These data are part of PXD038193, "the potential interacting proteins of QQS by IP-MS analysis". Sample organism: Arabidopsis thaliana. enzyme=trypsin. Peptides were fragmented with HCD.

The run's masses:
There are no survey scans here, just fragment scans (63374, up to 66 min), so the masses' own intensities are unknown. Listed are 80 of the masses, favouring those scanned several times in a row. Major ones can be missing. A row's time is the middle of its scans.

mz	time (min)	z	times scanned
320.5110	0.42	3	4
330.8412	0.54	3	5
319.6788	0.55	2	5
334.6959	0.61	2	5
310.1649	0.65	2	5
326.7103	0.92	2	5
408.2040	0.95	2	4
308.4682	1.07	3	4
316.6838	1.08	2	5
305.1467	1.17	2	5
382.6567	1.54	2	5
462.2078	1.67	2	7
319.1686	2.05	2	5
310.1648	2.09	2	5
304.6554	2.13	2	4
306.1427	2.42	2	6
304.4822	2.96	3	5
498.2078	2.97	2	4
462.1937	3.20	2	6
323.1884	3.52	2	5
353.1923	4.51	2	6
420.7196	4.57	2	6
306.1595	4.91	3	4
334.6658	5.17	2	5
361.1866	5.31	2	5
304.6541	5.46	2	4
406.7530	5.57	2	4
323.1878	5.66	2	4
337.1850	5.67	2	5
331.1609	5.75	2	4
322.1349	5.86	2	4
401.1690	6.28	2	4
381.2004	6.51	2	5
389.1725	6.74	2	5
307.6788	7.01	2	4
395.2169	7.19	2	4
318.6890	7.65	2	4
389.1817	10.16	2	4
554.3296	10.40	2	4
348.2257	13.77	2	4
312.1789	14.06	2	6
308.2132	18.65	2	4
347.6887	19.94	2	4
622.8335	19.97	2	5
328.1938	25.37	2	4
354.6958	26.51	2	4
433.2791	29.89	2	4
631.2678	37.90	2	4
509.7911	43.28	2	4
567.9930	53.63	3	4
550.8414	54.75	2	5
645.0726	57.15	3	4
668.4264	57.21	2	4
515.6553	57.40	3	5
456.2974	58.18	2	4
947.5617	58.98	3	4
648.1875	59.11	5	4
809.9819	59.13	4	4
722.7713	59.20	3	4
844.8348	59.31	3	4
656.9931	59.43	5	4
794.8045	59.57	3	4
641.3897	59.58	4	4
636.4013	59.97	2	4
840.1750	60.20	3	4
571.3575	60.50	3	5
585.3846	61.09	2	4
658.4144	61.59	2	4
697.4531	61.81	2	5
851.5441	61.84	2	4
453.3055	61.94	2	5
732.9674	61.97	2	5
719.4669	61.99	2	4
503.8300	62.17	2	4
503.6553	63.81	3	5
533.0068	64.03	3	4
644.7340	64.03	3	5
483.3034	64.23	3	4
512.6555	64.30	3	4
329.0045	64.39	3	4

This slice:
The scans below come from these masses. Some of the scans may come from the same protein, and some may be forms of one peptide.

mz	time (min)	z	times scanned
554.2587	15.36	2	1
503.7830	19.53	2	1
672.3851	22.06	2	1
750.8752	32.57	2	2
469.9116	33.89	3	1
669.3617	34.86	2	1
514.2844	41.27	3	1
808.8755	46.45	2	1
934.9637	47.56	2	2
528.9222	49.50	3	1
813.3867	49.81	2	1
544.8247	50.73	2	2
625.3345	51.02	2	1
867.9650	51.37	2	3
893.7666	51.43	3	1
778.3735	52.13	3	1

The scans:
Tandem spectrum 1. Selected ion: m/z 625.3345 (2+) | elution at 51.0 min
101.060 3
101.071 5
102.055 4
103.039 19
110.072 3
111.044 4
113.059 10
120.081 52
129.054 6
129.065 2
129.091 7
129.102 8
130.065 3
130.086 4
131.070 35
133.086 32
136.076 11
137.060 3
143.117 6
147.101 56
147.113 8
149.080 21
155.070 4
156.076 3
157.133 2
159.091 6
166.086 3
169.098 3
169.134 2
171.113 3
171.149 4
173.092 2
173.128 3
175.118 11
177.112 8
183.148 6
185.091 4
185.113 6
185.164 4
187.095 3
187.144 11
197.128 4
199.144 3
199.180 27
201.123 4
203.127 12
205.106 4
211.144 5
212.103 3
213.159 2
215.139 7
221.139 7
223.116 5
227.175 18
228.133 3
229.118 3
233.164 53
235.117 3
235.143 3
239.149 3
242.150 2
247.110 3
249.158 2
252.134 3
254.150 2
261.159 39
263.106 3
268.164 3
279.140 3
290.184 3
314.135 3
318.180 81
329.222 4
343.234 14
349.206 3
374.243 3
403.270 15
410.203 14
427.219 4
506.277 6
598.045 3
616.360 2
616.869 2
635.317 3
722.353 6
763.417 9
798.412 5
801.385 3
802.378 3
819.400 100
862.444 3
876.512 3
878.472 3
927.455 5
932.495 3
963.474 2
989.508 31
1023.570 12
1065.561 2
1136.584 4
Assignment: LFGLPSELMSR (prob. 0.99)
From: Branched-chain-amino-acid aminotransferase-like protein 1 (At3g05190, Q8W0Z7)
Ion assignments:
y(1) +R 175.118
y(4) +LMS 506.277
y(5) +E 635.317
y(6) +S 722.353
y(7) +P 819.400
y(7)^2 410.203
y(8) +L 932.495
y(9) +G 989.508
y(10) +F 1136.584
b(2) +LF 261.159
b(3) +G 318.180
y(7)-H2O 801.385
y(7)-NH3 802.378
a(2) 233.164
a(3) 290.184
int(GL-CO) 143.117
int(GL) 171.113
int(LP-CO) 183.148
int(PS) 185.091
int(LP) 211.144
int(GLP) 268.164
int(PSE) 314.135
int(LPSE) 427.219
imm(E) 102.055
imm(F) 120.081

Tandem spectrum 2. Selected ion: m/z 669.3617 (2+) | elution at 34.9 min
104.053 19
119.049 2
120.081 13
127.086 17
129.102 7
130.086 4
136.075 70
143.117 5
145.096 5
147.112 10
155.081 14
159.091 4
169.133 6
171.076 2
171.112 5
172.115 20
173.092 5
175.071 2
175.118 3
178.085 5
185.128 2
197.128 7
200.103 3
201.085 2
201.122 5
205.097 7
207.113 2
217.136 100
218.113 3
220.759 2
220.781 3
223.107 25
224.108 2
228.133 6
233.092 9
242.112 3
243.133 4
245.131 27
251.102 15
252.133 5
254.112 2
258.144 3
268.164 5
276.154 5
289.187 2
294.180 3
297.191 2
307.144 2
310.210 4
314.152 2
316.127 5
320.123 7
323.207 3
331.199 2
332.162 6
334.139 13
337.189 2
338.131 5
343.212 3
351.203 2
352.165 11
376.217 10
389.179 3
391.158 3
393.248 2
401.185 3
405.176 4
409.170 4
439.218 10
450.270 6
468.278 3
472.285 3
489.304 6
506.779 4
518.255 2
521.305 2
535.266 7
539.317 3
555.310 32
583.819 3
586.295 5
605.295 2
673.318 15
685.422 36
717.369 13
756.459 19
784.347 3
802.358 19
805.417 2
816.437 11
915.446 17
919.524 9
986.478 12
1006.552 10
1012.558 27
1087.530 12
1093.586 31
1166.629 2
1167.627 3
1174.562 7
Assignment: MLSSYAPVISAAK (prob. 0.99)
From: Tubulin alpha-5 chain (TUBA5, B9DHQ0)
Ion assignments:
y(1) +K 147.112
y(3) +AA 289.187
y(4) +S 376.217
y(5) +I 489.304
y(7) +PV 685.422
y(7)^2 343.212
y(8) +A 756.459
y(9) +Y 919.524
y(10) +S 1006.552
y(11) +S 1093.586
b(2) +ML 245.131
b(3) +S 332.162
y(1)-H2O 129.102
y(1)-NH3 130.086
y(2)-NH3 201.122
b(3)-H2O 314.152
b(4)-H2O 401.185
a(2) 217.136
int(PV-CO) 169.133
int(SS) 175.071
int(PV) 197.128
int(SY-CO) 223.107
int(SY-H2O) 233.092
int(SY) 251.102
int(APV) 268.164
int(PVI) 310.210
int(SSY-H2O) 320.123
int(SSY) 338.131
int(SSYA) 409.170
int(PVISA) 468.278
int(PVISAA) 539.317
imm(M) 104.053
imm(Y) 136.075
int(SY-CO)+i 224.108

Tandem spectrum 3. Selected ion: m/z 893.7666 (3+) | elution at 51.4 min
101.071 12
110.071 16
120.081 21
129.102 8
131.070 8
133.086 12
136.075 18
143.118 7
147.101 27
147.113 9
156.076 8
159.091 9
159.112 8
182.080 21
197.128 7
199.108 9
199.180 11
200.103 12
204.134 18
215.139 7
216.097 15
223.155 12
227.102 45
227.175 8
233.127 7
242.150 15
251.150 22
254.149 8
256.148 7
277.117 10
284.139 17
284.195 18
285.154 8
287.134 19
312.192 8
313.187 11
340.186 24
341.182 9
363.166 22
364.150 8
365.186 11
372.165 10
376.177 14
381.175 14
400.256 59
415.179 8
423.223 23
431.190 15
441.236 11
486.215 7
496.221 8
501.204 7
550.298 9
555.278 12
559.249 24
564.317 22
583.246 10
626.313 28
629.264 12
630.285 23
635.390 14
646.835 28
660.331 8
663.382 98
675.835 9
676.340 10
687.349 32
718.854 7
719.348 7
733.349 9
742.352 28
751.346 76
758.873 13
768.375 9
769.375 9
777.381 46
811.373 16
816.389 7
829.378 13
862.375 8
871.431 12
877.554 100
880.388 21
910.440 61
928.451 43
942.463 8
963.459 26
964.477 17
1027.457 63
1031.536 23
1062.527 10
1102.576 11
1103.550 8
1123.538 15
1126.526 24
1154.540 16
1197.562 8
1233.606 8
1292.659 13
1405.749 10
Assignment: AYHEQLSVPEITNAVFEPASMM(+15.99)AK (prob. 0.90); else AYHEQLSVPEITNAVFEPASM(+15.99)MAK (prob. 0.05)
Too few site-determining ions to place the modification firmly.
From: Tubulin alpha-5 chain (TUBA5, B9DHQ0)
Ion assignments under the best match:
y(1) +K 147.113
y(3) +M(+15.99)A 365.186
y(4) +M 496.221
y(7) +PAS 751.346
y(7)^2 376.177
y(8) +E 880.388
y(9) +F 1027.457
y(10) +V 1126.526
y(11) +A 1197.562
b(3) +AYH 372.165
b(4) +E 501.204
b(5) +Q 629.264
b(6) +L 742.352
b(7) +S 829.378
b(8) +V 928.451
b(10) +PE 1154.540
b(14)^2 777.381
y(1)-H2O 129.102
y(7)-CH4SO 687.349
y(8)-CH4SO 816.389
y(8)-H2O 862.375
y(9)-CH4SO 963.459
y(10)-CH4SO 1062.527
b(6)-NH3^2 363.166
b(7)-H2O 811.373
b(8)-H2O 910.440
b(12)-H2O^2 675.835
b(14)-H2O^2 768.375
int(NAV) 285.154
int(TNA) 287.134
int(PEI) 340.186
int(PEIT) 441.236
int(PEITN) 555.278
int(PEITNA) 626.313
imm(Q) 101.071
imm(H) 110.071
imm(F) 120.081
imm(Y) 136.075
b(12)-H2O^2+i 676.340

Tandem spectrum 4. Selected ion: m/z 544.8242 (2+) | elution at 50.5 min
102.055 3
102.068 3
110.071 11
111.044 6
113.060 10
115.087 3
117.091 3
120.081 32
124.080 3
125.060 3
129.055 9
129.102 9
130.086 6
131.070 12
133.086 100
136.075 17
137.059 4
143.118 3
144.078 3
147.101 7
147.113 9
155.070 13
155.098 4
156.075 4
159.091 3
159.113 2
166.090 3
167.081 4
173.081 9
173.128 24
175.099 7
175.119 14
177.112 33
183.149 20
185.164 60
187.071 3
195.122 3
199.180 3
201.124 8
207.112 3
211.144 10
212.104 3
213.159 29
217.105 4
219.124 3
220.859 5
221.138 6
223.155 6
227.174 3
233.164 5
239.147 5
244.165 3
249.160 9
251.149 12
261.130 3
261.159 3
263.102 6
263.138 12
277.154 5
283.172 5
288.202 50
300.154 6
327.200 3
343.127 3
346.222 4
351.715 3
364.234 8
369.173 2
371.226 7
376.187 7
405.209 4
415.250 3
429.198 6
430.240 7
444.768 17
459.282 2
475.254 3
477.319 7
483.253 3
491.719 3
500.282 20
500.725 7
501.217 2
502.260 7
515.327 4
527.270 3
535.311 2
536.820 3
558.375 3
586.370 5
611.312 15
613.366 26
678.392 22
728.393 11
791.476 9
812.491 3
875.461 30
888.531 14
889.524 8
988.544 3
Assignment: SLPLYNILR (prob. 0.80); else anything else (prob. 0.20)
From: Branched-chain-amino-acid aminotransferase-like protein 1 (At3g05190, Q8W0Z7), if the peptide is right
Ion assignments:
y(1) +R 175.119
y(2) +L 288.202
y(4) +NI 515.327
y(5) +Y 678.392
y(6) +L 791.476
y(7) +P 888.531
y(7)^2 444.768
b(2) +SL 201.124
a(2) 173.128
imm(Y) 136.075

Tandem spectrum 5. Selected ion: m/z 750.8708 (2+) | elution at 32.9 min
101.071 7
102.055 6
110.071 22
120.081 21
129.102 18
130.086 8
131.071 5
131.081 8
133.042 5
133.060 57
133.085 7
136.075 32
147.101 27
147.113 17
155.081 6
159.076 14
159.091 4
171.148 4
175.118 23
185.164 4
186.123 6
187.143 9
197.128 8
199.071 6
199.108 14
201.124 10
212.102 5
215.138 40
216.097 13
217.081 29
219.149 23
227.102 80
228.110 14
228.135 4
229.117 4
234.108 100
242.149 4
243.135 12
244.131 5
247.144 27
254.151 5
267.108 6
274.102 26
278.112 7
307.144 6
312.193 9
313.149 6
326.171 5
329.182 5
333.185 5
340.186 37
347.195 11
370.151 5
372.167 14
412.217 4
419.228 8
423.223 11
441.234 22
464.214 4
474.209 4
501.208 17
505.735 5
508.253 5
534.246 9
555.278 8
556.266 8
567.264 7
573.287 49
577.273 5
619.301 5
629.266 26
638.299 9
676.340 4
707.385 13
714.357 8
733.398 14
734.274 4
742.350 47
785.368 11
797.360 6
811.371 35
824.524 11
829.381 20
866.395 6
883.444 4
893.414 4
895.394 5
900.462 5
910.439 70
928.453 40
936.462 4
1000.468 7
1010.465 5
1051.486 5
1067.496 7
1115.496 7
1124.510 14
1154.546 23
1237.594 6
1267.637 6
Relative to scan 3, this peptide measures about 1178.55 Da lighter. The peaks in common include scan 3's b(3), b(4), b(5), b(6), b(7), b(8) and b(10).
Assignment: AYHEQLSVPEITN (prob. 0.99)
From: Tubulin alpha-5 chain (TUBA5, B9DHQ0)
Ion assignments:
y(1) +N 133.060
y(2) +T 234.108
y(3) +I 347.195
y(5) +PE 573.287
b(3) +AYH 372.167
b(4) +E 501.208
b(5) +Q 629.266
b(6) +L 742.350
b(7) +S 829.381
b(8) +V 928.453
b(10) +PE 1154.546
b(11) +I 1267.637
y(2)-H2O 216.097
y(2)-NH3 217.081
y(3)-H2O 329.182
y(5)-H2O 555.278
y(5)-NH3 556.266
b(7)-H2O 811.371
b(8)-H2O 910.439
a(6) 714.357
int(IT-CO) 187.143
int(VP) 197.128
int(PE-CO) 199.108
int(LS) 201.124
int(IT) 215.138
int(PE) 227.102
int(QL) 242.149
int(EI) 243.135
int(HE) 267.108
int(VPE) 326.171
int(PEI) 340.186
int(PEIT) 441.234
int(HEQL) 508.253
imm(Q) 101.071
imm(E) 102.055
imm(H) 110.071
imm(Y) 136.075

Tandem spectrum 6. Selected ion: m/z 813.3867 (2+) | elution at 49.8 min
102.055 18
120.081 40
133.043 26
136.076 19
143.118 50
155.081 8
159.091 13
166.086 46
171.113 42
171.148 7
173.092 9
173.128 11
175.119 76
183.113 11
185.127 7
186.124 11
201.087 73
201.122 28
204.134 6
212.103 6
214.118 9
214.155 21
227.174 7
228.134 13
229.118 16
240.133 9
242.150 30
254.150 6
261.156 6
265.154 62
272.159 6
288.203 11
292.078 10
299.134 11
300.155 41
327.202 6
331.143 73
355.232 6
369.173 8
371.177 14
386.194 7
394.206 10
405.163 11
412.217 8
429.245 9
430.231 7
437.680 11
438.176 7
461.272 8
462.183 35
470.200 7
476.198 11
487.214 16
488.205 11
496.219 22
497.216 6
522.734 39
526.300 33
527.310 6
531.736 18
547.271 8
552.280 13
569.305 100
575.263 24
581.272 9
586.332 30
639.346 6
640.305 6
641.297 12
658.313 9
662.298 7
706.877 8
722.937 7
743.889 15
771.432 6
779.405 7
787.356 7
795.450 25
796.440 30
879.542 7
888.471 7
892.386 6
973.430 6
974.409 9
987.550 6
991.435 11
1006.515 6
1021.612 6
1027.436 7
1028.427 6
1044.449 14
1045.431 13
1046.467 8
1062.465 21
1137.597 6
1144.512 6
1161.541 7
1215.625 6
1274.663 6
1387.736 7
Assignment: AVC(+57.02)MISNNTAVAEVF (prob. 0.99)
From: Tubulin alpha-5 chain (TUBA5, B9DHQ0) (or a close relative)
Ion assignments:
y(1) +F 166.086
y(2) +V 265.154
b(2) +AV 171.113
b(3) +C(+57.02) 331.143
b(4) +M 462.183
b(5) +I 575.263
b(6) +S 662.298
b(9) +NNT 991.435
b(10) +A 1062.465
b(11) +V 1161.541
b(9)-H2O 973.430
b(9)-NH3 974.409
b(10)-H2O 1044.449
b(10)-NH3 1045.431
b(11)-NH3 1144.512
a(2) 143.118
a(5) 547.271
int(AVA) 242.150
int(TAV-H2O) 254.150
int(TAV) 272.159
int(VAE) 300.155
int(C(+57.02)MI) 405.163
imm(E) 102.055
imm(F) 120.081
imm(C(cam)) 133.043

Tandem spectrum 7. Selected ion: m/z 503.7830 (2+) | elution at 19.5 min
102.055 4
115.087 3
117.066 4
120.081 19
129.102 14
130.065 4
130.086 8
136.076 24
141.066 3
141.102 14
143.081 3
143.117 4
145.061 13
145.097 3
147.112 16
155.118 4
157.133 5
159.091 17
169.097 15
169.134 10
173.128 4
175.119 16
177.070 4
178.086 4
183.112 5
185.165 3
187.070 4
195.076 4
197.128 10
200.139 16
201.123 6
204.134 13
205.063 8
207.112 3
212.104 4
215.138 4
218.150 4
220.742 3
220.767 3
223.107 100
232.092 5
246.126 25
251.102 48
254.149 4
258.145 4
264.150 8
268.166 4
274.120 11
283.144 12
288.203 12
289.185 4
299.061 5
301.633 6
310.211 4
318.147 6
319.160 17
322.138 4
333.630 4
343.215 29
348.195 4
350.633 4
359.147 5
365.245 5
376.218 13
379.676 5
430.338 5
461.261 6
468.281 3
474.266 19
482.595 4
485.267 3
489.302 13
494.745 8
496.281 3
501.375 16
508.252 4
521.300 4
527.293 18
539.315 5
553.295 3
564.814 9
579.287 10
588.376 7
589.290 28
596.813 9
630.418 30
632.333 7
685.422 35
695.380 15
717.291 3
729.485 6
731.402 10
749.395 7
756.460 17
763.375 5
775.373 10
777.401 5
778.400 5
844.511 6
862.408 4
Relative to scan 2, the neutral mass is about 331.16 Da lighter. The peaks in common include scan 2's y(1), y(3), y(4), y(5), y(7), y(7)^2 and y(8). Shifted by that mass: scan 2's y(9) to 588.376 (y(6) here).
Assignment: SYAPVISAAK (prob. 0.99)
From: Tubulin alpha-5 chain (TUBA5, B9DHQ0)
Ion assignments:
y(1) +K 147.112
y(2) +A 218.150
y(3) +A 289.185
y(4) +S 376.218
y(5) +I 489.302
y(6) +V 588.376
y(7) +P 685.422
y(7)^2 343.215
y(8) +A 756.460
b(2) +SY 251.102
b(3) +A 322.138
y(1)-H2O 129.102
y(1)-NH3 130.086
y(2)-H2O 200.139
y(2)-NH3 201.123
a(2) 223.107
int(APV) 268.166
int(PVI) 310.211
int(PVISA) 468.281
int(PVISAA) 539.315
imm(Y) 136.076

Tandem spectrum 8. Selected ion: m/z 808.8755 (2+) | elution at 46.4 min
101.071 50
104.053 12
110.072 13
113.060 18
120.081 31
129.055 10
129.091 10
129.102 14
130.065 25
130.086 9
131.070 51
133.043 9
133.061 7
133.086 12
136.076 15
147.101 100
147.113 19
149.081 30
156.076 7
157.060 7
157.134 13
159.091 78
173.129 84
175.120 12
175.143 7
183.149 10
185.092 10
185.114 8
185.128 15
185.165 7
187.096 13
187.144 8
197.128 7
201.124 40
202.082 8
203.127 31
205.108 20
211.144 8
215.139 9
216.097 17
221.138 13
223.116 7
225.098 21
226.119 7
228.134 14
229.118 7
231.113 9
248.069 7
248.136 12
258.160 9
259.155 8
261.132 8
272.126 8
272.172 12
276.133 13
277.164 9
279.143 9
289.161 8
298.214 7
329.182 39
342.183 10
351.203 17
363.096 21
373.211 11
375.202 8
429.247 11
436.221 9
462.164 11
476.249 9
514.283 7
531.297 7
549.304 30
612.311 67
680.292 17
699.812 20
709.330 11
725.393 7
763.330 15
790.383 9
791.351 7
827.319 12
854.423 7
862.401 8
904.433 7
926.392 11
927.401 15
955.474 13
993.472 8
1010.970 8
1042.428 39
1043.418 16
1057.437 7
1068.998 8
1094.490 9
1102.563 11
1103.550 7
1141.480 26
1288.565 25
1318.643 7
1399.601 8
Assignment: TVQFVDW(+31.99)C(+57.02)PTGFK (prob. 0.90)
From: Tubulin alpha-5 chain (TUBA5, B9DHQ0)
Ion assignments:
y(1) +K 147.113
y(3) +GF 351.203
y(5) +PT 549.304
y(6) +C(+57.02) 709.330
y(7) +W(+31.99) 927.401
y(8) +D 1042.428
y(10) +FV 1288.565
b(2) +TV 201.124
b(3) +Q 329.182
b(4) +F 476.249
y(1)-H2O 129.102
y(1)-NH3 130.086
y(5)-H2O 531.297
y(11)-NH3 1399.601
y(11)-H2O^2 699.812
a(2) 173.129
int(VQF) 375.202
imm(Q) 101.071
imm(F) 120.081
imm(C(cam)) 133.043
imm(W) 159.091

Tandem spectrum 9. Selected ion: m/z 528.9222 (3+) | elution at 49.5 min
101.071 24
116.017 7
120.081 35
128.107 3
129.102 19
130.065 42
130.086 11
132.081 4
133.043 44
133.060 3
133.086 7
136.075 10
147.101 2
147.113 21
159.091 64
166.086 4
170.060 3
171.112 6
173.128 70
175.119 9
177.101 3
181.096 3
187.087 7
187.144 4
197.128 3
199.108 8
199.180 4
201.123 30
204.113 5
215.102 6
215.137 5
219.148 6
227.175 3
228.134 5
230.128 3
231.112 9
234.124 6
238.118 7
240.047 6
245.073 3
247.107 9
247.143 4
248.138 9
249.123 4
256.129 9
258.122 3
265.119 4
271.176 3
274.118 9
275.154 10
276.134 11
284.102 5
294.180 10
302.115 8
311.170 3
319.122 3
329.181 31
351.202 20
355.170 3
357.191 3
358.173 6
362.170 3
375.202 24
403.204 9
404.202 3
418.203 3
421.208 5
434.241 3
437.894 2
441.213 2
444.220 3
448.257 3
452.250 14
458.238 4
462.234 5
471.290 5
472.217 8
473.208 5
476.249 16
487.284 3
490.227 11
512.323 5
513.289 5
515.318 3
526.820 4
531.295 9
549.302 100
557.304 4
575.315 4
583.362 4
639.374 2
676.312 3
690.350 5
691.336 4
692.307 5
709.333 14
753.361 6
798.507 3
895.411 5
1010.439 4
Compared with scan 8, the neutral mass is about 31.99 Da lighter. The peaks in common include scan 8's b(2), b(3), b(4), y(1), y(3), y(5) and y(6). Shifted by that mass: that scan's y(7) to 895.411, y(8) to 1010.439.
Assignment: TVQFVDWC(+57.02)PTGFK (prob. 0.99)
From: Tubulin alpha-5 chain (TUBA5, B9DHQ0)
Ion assignments:
y(1) +K 147.113
y(2) +F 294.180
y(3) +G 351.202
y(4) +T 452.250
y(5) +P 549.302
y(5)^2 275.154
y(6) +C(+57.02) 709.333
y(6)^2 355.170
y(7) +W 895.411
y(8) +D 1010.439
b(2) +TV 201.123
b(3) +Q 329.181
b(4) +F 476.249
b(5) +V 575.315
b(6) +D 690.350
y(1)-H2O 129.102
y(1)-NH3 130.086
y(4)-H2O 434.241
y(5)-H2O 531.295
y(6)-NH3 692.307
b(3)-H2O 311.170
b(4)-H2O 458.238
b(5)-H2O 557.304
a(2) 173.128
a(4) 448.257
int(PT-CO) 171.112
int(PT-H2O) 181.096
int(PT) 199.108
int(VD) 215.102
int(FV-CO) 219.148
int(VQ) 228.134
int(PTG-H2O) 238.118
int(FV) 247.143
int(QF-CO) 248.138
int(PTG) 256.129
int(DW-CO) 274.118
int(QF) 276.134
int(DW) 302.115
int(FVD) 362.170
int(VQF) 375.202
int(QFVD) 490.227
imm(Q) 101.071
imm(F) 120.081
imm(C(cam)) 133.043
imm(W) 159.091

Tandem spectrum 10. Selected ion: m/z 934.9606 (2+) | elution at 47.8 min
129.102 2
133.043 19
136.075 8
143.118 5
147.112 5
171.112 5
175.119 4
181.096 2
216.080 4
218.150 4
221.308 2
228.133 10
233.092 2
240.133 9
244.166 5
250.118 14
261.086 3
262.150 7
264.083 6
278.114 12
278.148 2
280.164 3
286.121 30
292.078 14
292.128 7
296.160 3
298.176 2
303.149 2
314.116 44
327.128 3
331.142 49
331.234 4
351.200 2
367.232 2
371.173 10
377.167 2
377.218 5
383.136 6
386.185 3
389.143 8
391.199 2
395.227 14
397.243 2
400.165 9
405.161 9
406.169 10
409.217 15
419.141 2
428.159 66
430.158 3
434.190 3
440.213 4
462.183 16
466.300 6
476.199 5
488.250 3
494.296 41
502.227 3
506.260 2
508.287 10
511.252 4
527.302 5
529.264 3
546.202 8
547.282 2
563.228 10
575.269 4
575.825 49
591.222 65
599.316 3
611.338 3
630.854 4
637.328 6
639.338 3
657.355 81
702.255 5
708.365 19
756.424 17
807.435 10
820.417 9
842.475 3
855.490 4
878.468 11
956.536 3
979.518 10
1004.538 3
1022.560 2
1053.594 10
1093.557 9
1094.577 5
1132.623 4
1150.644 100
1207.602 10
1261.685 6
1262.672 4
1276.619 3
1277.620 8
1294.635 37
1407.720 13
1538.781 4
Against scan 6, the neutral mass is about 243.15 Da heavier. The peaks in common include that scan's b(2), b(3), b(4) and b(5).
Assignment: AVC(+57.02)MISNNTAVAEVFSR (prob. 0.90)
From: Tubulin alpha-5 chain (TUBA5, B9DHQ0) (or a close relative)
Ion assignments:
y(1) +R 175.119
y(2) +S 262.150
y(3) +F 409.217
y(4) +V 508.287
y(5) +E 637.328
y(6) +A 708.365
y(7) +V 807.435
y(8) +A 878.468
y(9) +T 979.518
y(10) +N 1093.557
y(10)^2 547.282
y(11) +N 1207.602
y(12) +S 1294.635
y(13) +I 1407.720
b(2) +AV 171.112
b(3) +C(+57.02) 331.142
b(4) +M 462.183
b(5) +I 575.269
y(12)-H2O 1276.619
y(12)-NH3 1277.620
a(2) 143.118
a(3) 303.149
a(4) 434.190
int(C(+57.02)MI) 405.161
imm(C(cam)) 133.043

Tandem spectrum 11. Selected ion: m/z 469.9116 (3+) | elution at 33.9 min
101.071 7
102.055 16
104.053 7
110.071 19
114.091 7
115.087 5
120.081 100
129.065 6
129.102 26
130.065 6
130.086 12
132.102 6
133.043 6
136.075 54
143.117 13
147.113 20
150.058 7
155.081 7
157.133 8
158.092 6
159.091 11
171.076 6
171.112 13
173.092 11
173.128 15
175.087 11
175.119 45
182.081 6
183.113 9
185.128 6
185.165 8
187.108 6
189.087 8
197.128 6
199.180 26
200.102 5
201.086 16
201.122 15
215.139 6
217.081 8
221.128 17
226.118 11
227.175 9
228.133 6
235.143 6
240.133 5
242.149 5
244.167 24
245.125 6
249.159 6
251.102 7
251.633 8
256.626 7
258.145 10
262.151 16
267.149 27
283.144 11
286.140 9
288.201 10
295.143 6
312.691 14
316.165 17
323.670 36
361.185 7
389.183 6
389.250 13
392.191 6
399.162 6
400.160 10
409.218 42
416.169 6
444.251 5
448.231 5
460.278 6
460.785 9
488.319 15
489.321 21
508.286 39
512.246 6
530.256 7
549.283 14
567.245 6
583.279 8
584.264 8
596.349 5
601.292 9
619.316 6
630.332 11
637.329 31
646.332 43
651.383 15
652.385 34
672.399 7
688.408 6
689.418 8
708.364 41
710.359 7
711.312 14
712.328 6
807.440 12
Against scan 10, the neutral mass is about 461.19 Da lighter. The peaks in common include scan 10's y(1), y(2), y(3), y(4), y(5), y(6) and y(7).
Assignment: ISNNTAVAEVFSR (prob. 0.99)
From: Tubulin alpha-5 chain (TUBA5, B9DHQ0) (or a close relative)
Ion assignments:
y(1) +R 175.119
y(2) +S 262.151
y(3) +F 409.218
y(4) +V 508.286
y(5) +E 637.329
y(6) +A 708.364
y(7) +V 807.440
b(2) +IS 201.122
b(5) +NNT 530.256
b(6) +A 601.292
y(1)-NH3 158.092
y(2)-NH3 245.125
y(3)-NH3 392.191
y(5)-H2O 619.316
b(2)-H2O 183.113
b(5)-H2O 512.246
b(6)-H2O 583.279
b(6)-NH3 584.264
a(2) 173.128
int(AVA) 242.149
imm(E) 102.055
imm(F) 120.081

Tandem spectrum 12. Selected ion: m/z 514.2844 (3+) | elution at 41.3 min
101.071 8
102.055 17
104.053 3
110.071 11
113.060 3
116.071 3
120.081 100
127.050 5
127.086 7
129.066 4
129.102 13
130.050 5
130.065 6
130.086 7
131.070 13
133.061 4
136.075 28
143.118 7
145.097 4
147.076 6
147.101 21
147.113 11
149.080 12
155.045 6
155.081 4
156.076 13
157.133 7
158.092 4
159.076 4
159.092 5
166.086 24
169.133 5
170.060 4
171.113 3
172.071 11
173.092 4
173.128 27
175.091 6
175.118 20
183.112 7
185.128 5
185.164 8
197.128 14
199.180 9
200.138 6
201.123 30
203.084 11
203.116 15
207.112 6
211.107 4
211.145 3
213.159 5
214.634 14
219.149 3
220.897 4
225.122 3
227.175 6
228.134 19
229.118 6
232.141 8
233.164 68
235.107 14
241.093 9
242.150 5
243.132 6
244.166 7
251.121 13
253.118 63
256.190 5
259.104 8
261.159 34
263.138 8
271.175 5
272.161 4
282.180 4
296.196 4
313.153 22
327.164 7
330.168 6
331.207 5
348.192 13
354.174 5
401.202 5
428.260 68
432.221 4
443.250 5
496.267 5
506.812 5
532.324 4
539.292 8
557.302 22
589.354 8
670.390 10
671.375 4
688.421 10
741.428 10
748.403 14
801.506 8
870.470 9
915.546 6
Assignment: GNSIVTVEALEPVGR (prob. 0.99)
From: Probable small nuclear ribonucleoprotein G (At2g23930, O82221)
Ion assignments:
y(1) +R 175.118
y(2) +G 232.141
y(3) +V 331.207
y(4) +P 428.260
y(4)^2 214.634
y(5) +E 557.302
y(6) +L 670.390
y(7) +A 741.428
y(8) +E 870.470
b(2) +GN 172.071
b(3) +S 259.104
b(7) 671.375
y(1)-NH3 158.092
y(5)-H2O 539.292
b(2)-NH3 155.045
b(3)-H2O 241.093
b(4)-H2O 354.174
imm(E) 102.055
Likely also present: INIVTEIVK, charge 2, m/z 514.82; its peaks: y(1) 147.113, b(2) 228.134, y(5) 589.354, y(6) 688.421, y(7) 801.506, y(8) 915.546

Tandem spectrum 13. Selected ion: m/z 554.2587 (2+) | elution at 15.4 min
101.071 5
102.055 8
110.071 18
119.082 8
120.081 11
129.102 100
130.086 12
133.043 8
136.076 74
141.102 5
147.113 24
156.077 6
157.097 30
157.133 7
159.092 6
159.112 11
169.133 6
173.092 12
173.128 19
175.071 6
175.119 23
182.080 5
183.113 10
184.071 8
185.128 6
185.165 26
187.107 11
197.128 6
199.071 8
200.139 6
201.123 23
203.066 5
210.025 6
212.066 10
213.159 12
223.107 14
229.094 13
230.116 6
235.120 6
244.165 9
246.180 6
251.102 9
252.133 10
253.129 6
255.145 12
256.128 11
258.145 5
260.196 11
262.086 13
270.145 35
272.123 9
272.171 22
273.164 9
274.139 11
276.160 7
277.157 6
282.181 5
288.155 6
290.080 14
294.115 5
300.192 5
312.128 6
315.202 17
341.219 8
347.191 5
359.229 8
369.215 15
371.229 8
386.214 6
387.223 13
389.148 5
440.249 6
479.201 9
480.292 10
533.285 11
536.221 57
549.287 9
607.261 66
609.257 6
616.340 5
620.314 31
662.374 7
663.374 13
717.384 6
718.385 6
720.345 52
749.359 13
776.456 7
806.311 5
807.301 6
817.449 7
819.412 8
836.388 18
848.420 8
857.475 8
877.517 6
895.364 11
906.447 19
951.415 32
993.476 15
Assignment: GVDSESFNPR (prob. 0.99)
From: Sulfoquinovosyl transferase SQD2 (SQD2, Q8S4F6)
Ion assignments:
y(1) +R 175.119
y(2) +P 272.171
y(3) +N 386.214
y(4) +F 533.285
y(5) +S 620.314
y(6) +E 749.359
y(7) +S 836.388
y(8) +D 951.415
b(2) +GV 157.097
b(3) +D 272.123
y(2)-NH3 255.145
a(2) 129.102
imm(E) 102.055
imm(F) 120.081

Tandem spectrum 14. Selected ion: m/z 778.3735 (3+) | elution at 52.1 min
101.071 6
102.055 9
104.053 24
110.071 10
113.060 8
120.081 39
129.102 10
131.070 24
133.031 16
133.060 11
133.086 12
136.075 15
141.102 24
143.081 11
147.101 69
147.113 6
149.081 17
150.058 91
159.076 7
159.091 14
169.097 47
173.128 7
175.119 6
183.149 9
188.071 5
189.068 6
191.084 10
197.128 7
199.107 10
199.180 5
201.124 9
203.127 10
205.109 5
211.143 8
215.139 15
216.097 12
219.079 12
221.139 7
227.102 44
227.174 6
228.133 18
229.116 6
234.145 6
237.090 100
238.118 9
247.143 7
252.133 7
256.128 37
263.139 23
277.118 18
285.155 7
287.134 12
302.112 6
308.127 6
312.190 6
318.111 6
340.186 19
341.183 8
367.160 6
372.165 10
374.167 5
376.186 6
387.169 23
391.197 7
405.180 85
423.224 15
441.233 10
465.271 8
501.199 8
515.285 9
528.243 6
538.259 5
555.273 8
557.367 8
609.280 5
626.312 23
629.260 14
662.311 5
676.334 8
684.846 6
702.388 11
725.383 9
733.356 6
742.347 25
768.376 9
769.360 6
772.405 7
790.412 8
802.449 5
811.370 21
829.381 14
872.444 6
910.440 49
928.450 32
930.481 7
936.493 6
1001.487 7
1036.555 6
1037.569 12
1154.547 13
Relative to scan 5, the neutral mass is about 832.37 Da heavier. Recurring here: scan 5's b(3), b(5), b(6), b(7), b(8) and b(10).
Assignment: AYHEQLSVPEITNAVFEPASM (prob. 0.99)
From: Tubulin alpha-5 chain (TUBA5, B9DHQ0)
Ion assignments:
y(1) +M 150.058
y(2) +S 237.090
y(3) +A 308.127
y(4) +P 405.180
b(3) +AYH 372.165
b(5) +EQ 629.260
b(6) +L 742.347
b(7) +S 829.381
b(8) +V 928.450
b(10) +PE 1154.547
b(12)^2 +IT 684.846
y(2)-H2O 219.079
y(4)-H2O 387.169
b(7)-H2O 811.370
b(8)-H2O 910.440
b(12)-NH3^2 676.334
b(13)-NH3^2 733.356
b(14)-H2O^2 768.376
int(PA-CO) 141.102
int(AS) 159.076
int(PA) 169.097
int(LS-CO) 173.128
int(VP) 197.128
int(PE-CO) 199.107
int(LS) 201.124
int(IT) 215.139
int(TN) 216.097
int(PE) 227.102
int(PAS-H2O) 238.118
int(VF) 247.143
int(PAS) 256.128
int(FE) 277.118
int(NAV) 285.155
int(TNA) 287.134
int(PEI) 340.186
int(FEP) 374.167
int(VFE) 376.186
int(PEIT) 441.233
int(PEITN) 555.273
int(PEITNA) 626.312
imm(Q) 101.071
imm(E) 102.055
imm(M) 104.053
imm(H) 110.071
imm(F) 120.081
imm(Y) 136.075

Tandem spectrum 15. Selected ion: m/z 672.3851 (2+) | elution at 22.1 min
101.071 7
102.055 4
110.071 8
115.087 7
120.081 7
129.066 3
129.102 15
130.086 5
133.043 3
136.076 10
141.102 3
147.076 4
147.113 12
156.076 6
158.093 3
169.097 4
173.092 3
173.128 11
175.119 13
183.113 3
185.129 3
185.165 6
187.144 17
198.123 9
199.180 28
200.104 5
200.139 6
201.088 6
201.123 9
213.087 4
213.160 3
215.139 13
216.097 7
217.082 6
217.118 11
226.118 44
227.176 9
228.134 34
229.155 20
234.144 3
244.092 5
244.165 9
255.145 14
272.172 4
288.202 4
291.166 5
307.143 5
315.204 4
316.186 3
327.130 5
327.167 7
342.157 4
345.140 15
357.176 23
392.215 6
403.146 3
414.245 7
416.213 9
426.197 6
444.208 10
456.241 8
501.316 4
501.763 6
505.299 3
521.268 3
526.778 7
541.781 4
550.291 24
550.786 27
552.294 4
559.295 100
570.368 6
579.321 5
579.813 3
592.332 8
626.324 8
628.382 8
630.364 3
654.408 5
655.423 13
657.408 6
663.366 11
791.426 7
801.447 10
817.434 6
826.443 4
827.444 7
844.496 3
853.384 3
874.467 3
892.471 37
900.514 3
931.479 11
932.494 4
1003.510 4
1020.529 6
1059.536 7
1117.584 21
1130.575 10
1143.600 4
Assignment: LLPQTQASLTGSK (prob. 0.90)
From: GDSL esterase/lipase At1g58430 (At1g58430, Q9C648)
Ion assignments:
y(1) +K 147.113
y(2) +S 234.144
y(3) +G 291.166
y(4) +T 392.215
y(5) +L 505.299
y(6) +S 592.332
y(7) +A 663.366
y(8) +Q 791.426
y(9) +T 892.471
y(10) +Q 1020.529
y(11) +P 1117.584
y(11)^2 559.295
b(2) +LL 227.176
y(1)-H2O 129.102
y(1)-NH3 130.086
y(2)-NH3 217.118
y(9)-H2O 874.467
y(10)-NH3 1003.510
y(10)-H2O^2 501.763
y(11)-H2O^2 550.291
y(11)-NH3^2 550.786
a(2) 199.180
int(PQT) 327.167
imm(Q) 101.071
Likely also present: TLAQNC(+57.02)GVNVIR, charge 2, m/z 672.85; its peaks: y(1) 175.119, b(2) 215.139, y(2) 288.202, y(4) 501.316, y(6) 657.408, y(7) 817.434, y(8) 931.479, y(9) 1059.536, y(10) 1130.575

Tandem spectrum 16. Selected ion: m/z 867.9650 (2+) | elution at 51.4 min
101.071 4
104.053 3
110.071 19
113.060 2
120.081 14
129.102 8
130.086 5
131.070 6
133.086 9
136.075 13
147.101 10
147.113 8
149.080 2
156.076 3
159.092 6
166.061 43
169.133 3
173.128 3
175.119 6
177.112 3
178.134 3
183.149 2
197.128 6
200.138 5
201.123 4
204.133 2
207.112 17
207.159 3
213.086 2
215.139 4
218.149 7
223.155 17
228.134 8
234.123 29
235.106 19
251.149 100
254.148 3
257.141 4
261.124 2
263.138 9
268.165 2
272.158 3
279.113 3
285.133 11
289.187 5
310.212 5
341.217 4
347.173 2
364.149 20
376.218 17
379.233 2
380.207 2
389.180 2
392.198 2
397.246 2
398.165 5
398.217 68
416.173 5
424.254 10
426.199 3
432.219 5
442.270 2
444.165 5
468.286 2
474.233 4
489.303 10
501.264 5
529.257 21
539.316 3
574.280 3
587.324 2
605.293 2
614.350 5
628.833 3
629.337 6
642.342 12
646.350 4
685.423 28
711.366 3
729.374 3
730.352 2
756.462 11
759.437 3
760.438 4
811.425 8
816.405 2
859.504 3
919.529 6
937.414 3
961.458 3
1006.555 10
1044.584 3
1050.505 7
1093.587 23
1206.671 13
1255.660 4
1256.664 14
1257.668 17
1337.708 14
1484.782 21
Relative to scan 2, this peptide measures about 397.21 Da heavier. The peaks in common include scan 2's y(3), y(4), y(5), y(7), y(8), y(9), y(10) and y(11). Moved by the same mass: scan 2's b(2) to 642.342 (b(5) here), b(3) to 729.374 (b(6) here).
Assignment: IHFMLSSYAPVISAAK (prob. 0.99)
From: Tubulin alpha-5 chain (TUBA5, B9DHQ0)
Ion assignments:
y(1) +K 147.113
y(2) +A 218.149
y(3) +A 289.187
y(4) +S 376.218
y(5) +I 489.303
y(7) +PV 685.423
y(8) +A 756.462
y(9) +Y 919.529
y(10) +S 1006.555
y(11) +S 1093.587
y(12) +L 1206.671
y(13) +M 1337.708
y(14) +F 1484.782
y(15)^2 +H 811.425
b(2) +IH 251.149
b(3) +F 398.217
b(4) +M 529.257
b(5) +L 642.342
b(6) +S 729.374
b(7) +S 816.405
b(9) +YA 1050.505
b(10)^2 +P 574.280
y(1)-H2O 129.102
y(1)-NH3 130.086
y(2)-H2O 200.138
y(2)-NH3 201.123
y(3)-NH3 272.158
b(3)-H2O 380.207
b(6)-H2O 711.366
b(8)-H2O 961.458
a(2) 223.155
a(4) 501.264
a(5) 614.350
int(PV-CO) 169.133
int(PV) 197.128
int(HF-CO) 257.141
int(APV) 268.165
int(HF) 285.133
int(PVI) 310.212
int(FML) 392.198
int(PVIS) 397.246
int(HFM) 416.173
int(PVISAA) 539.316
imm(M) 104.053
imm(H) 110.071
imm(F) 120.081
imm(Y) 136.075
Likely also present: SFELPDGQVITIGAER, charge 2, m/z 866.45; its peaks: y(1) 175.119, b(2) 235.106, b(3) 364.149, y(4) 432.219, y(6) 646.350, y(7) 759.437, y(12) 1255.660

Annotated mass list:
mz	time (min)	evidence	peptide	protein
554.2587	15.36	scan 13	GVDSESFNPR	SQD2
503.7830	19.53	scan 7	SYAPVISAAK	TUBA5
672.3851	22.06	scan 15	LLPQTQASLTGSK	At1g58430
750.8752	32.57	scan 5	AYHEQLSVPEITN	TUBA5
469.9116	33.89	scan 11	ISNNTAVAEVFSR	TUBA5 (or a close relative)
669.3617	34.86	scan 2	MLSSYAPVISAAK	TUBA5
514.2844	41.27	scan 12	GNSIVTVEALEPVGR	At2g23930
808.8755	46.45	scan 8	TVQFVDW(+31.99)C(+57.02)PTGFK	TUBA5
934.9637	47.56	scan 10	AVC(+57.02)MISNNTAVAEVFSR	TUBA5 (or a close relative)
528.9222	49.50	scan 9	TVQFVDWC(+57.02)PTGFK	TUBA5
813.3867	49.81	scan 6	AVC(+57.02)MISNNTAVAEVF	TUBA5 (or a close relative)
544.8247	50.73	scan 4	SLPLYNILR (uncertain)	At3g05190, if the peptide is right
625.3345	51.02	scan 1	LFGLPSELMSR	At3g05190
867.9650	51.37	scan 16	IHFMLSSYAPVISAAK	TUBA5
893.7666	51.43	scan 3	AYHEQLSVPEITNAVFEPASMM(+15.99)AK (site uncertain)	TUBA5
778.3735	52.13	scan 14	AYHEQLSVPEITNAVFEPASM	TUBA5

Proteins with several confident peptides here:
- Scans 2, 3, 5, 6, 7, 8, 9, 10, 11, 14 and 16: 10 peptides of Tubulin alpha-5 chain (TUBA5, B9DHQ0). These scans cover residues 265-304, 340-352 and 374-390 of its 450 residues. 3 of the peptides could also come from a close relative.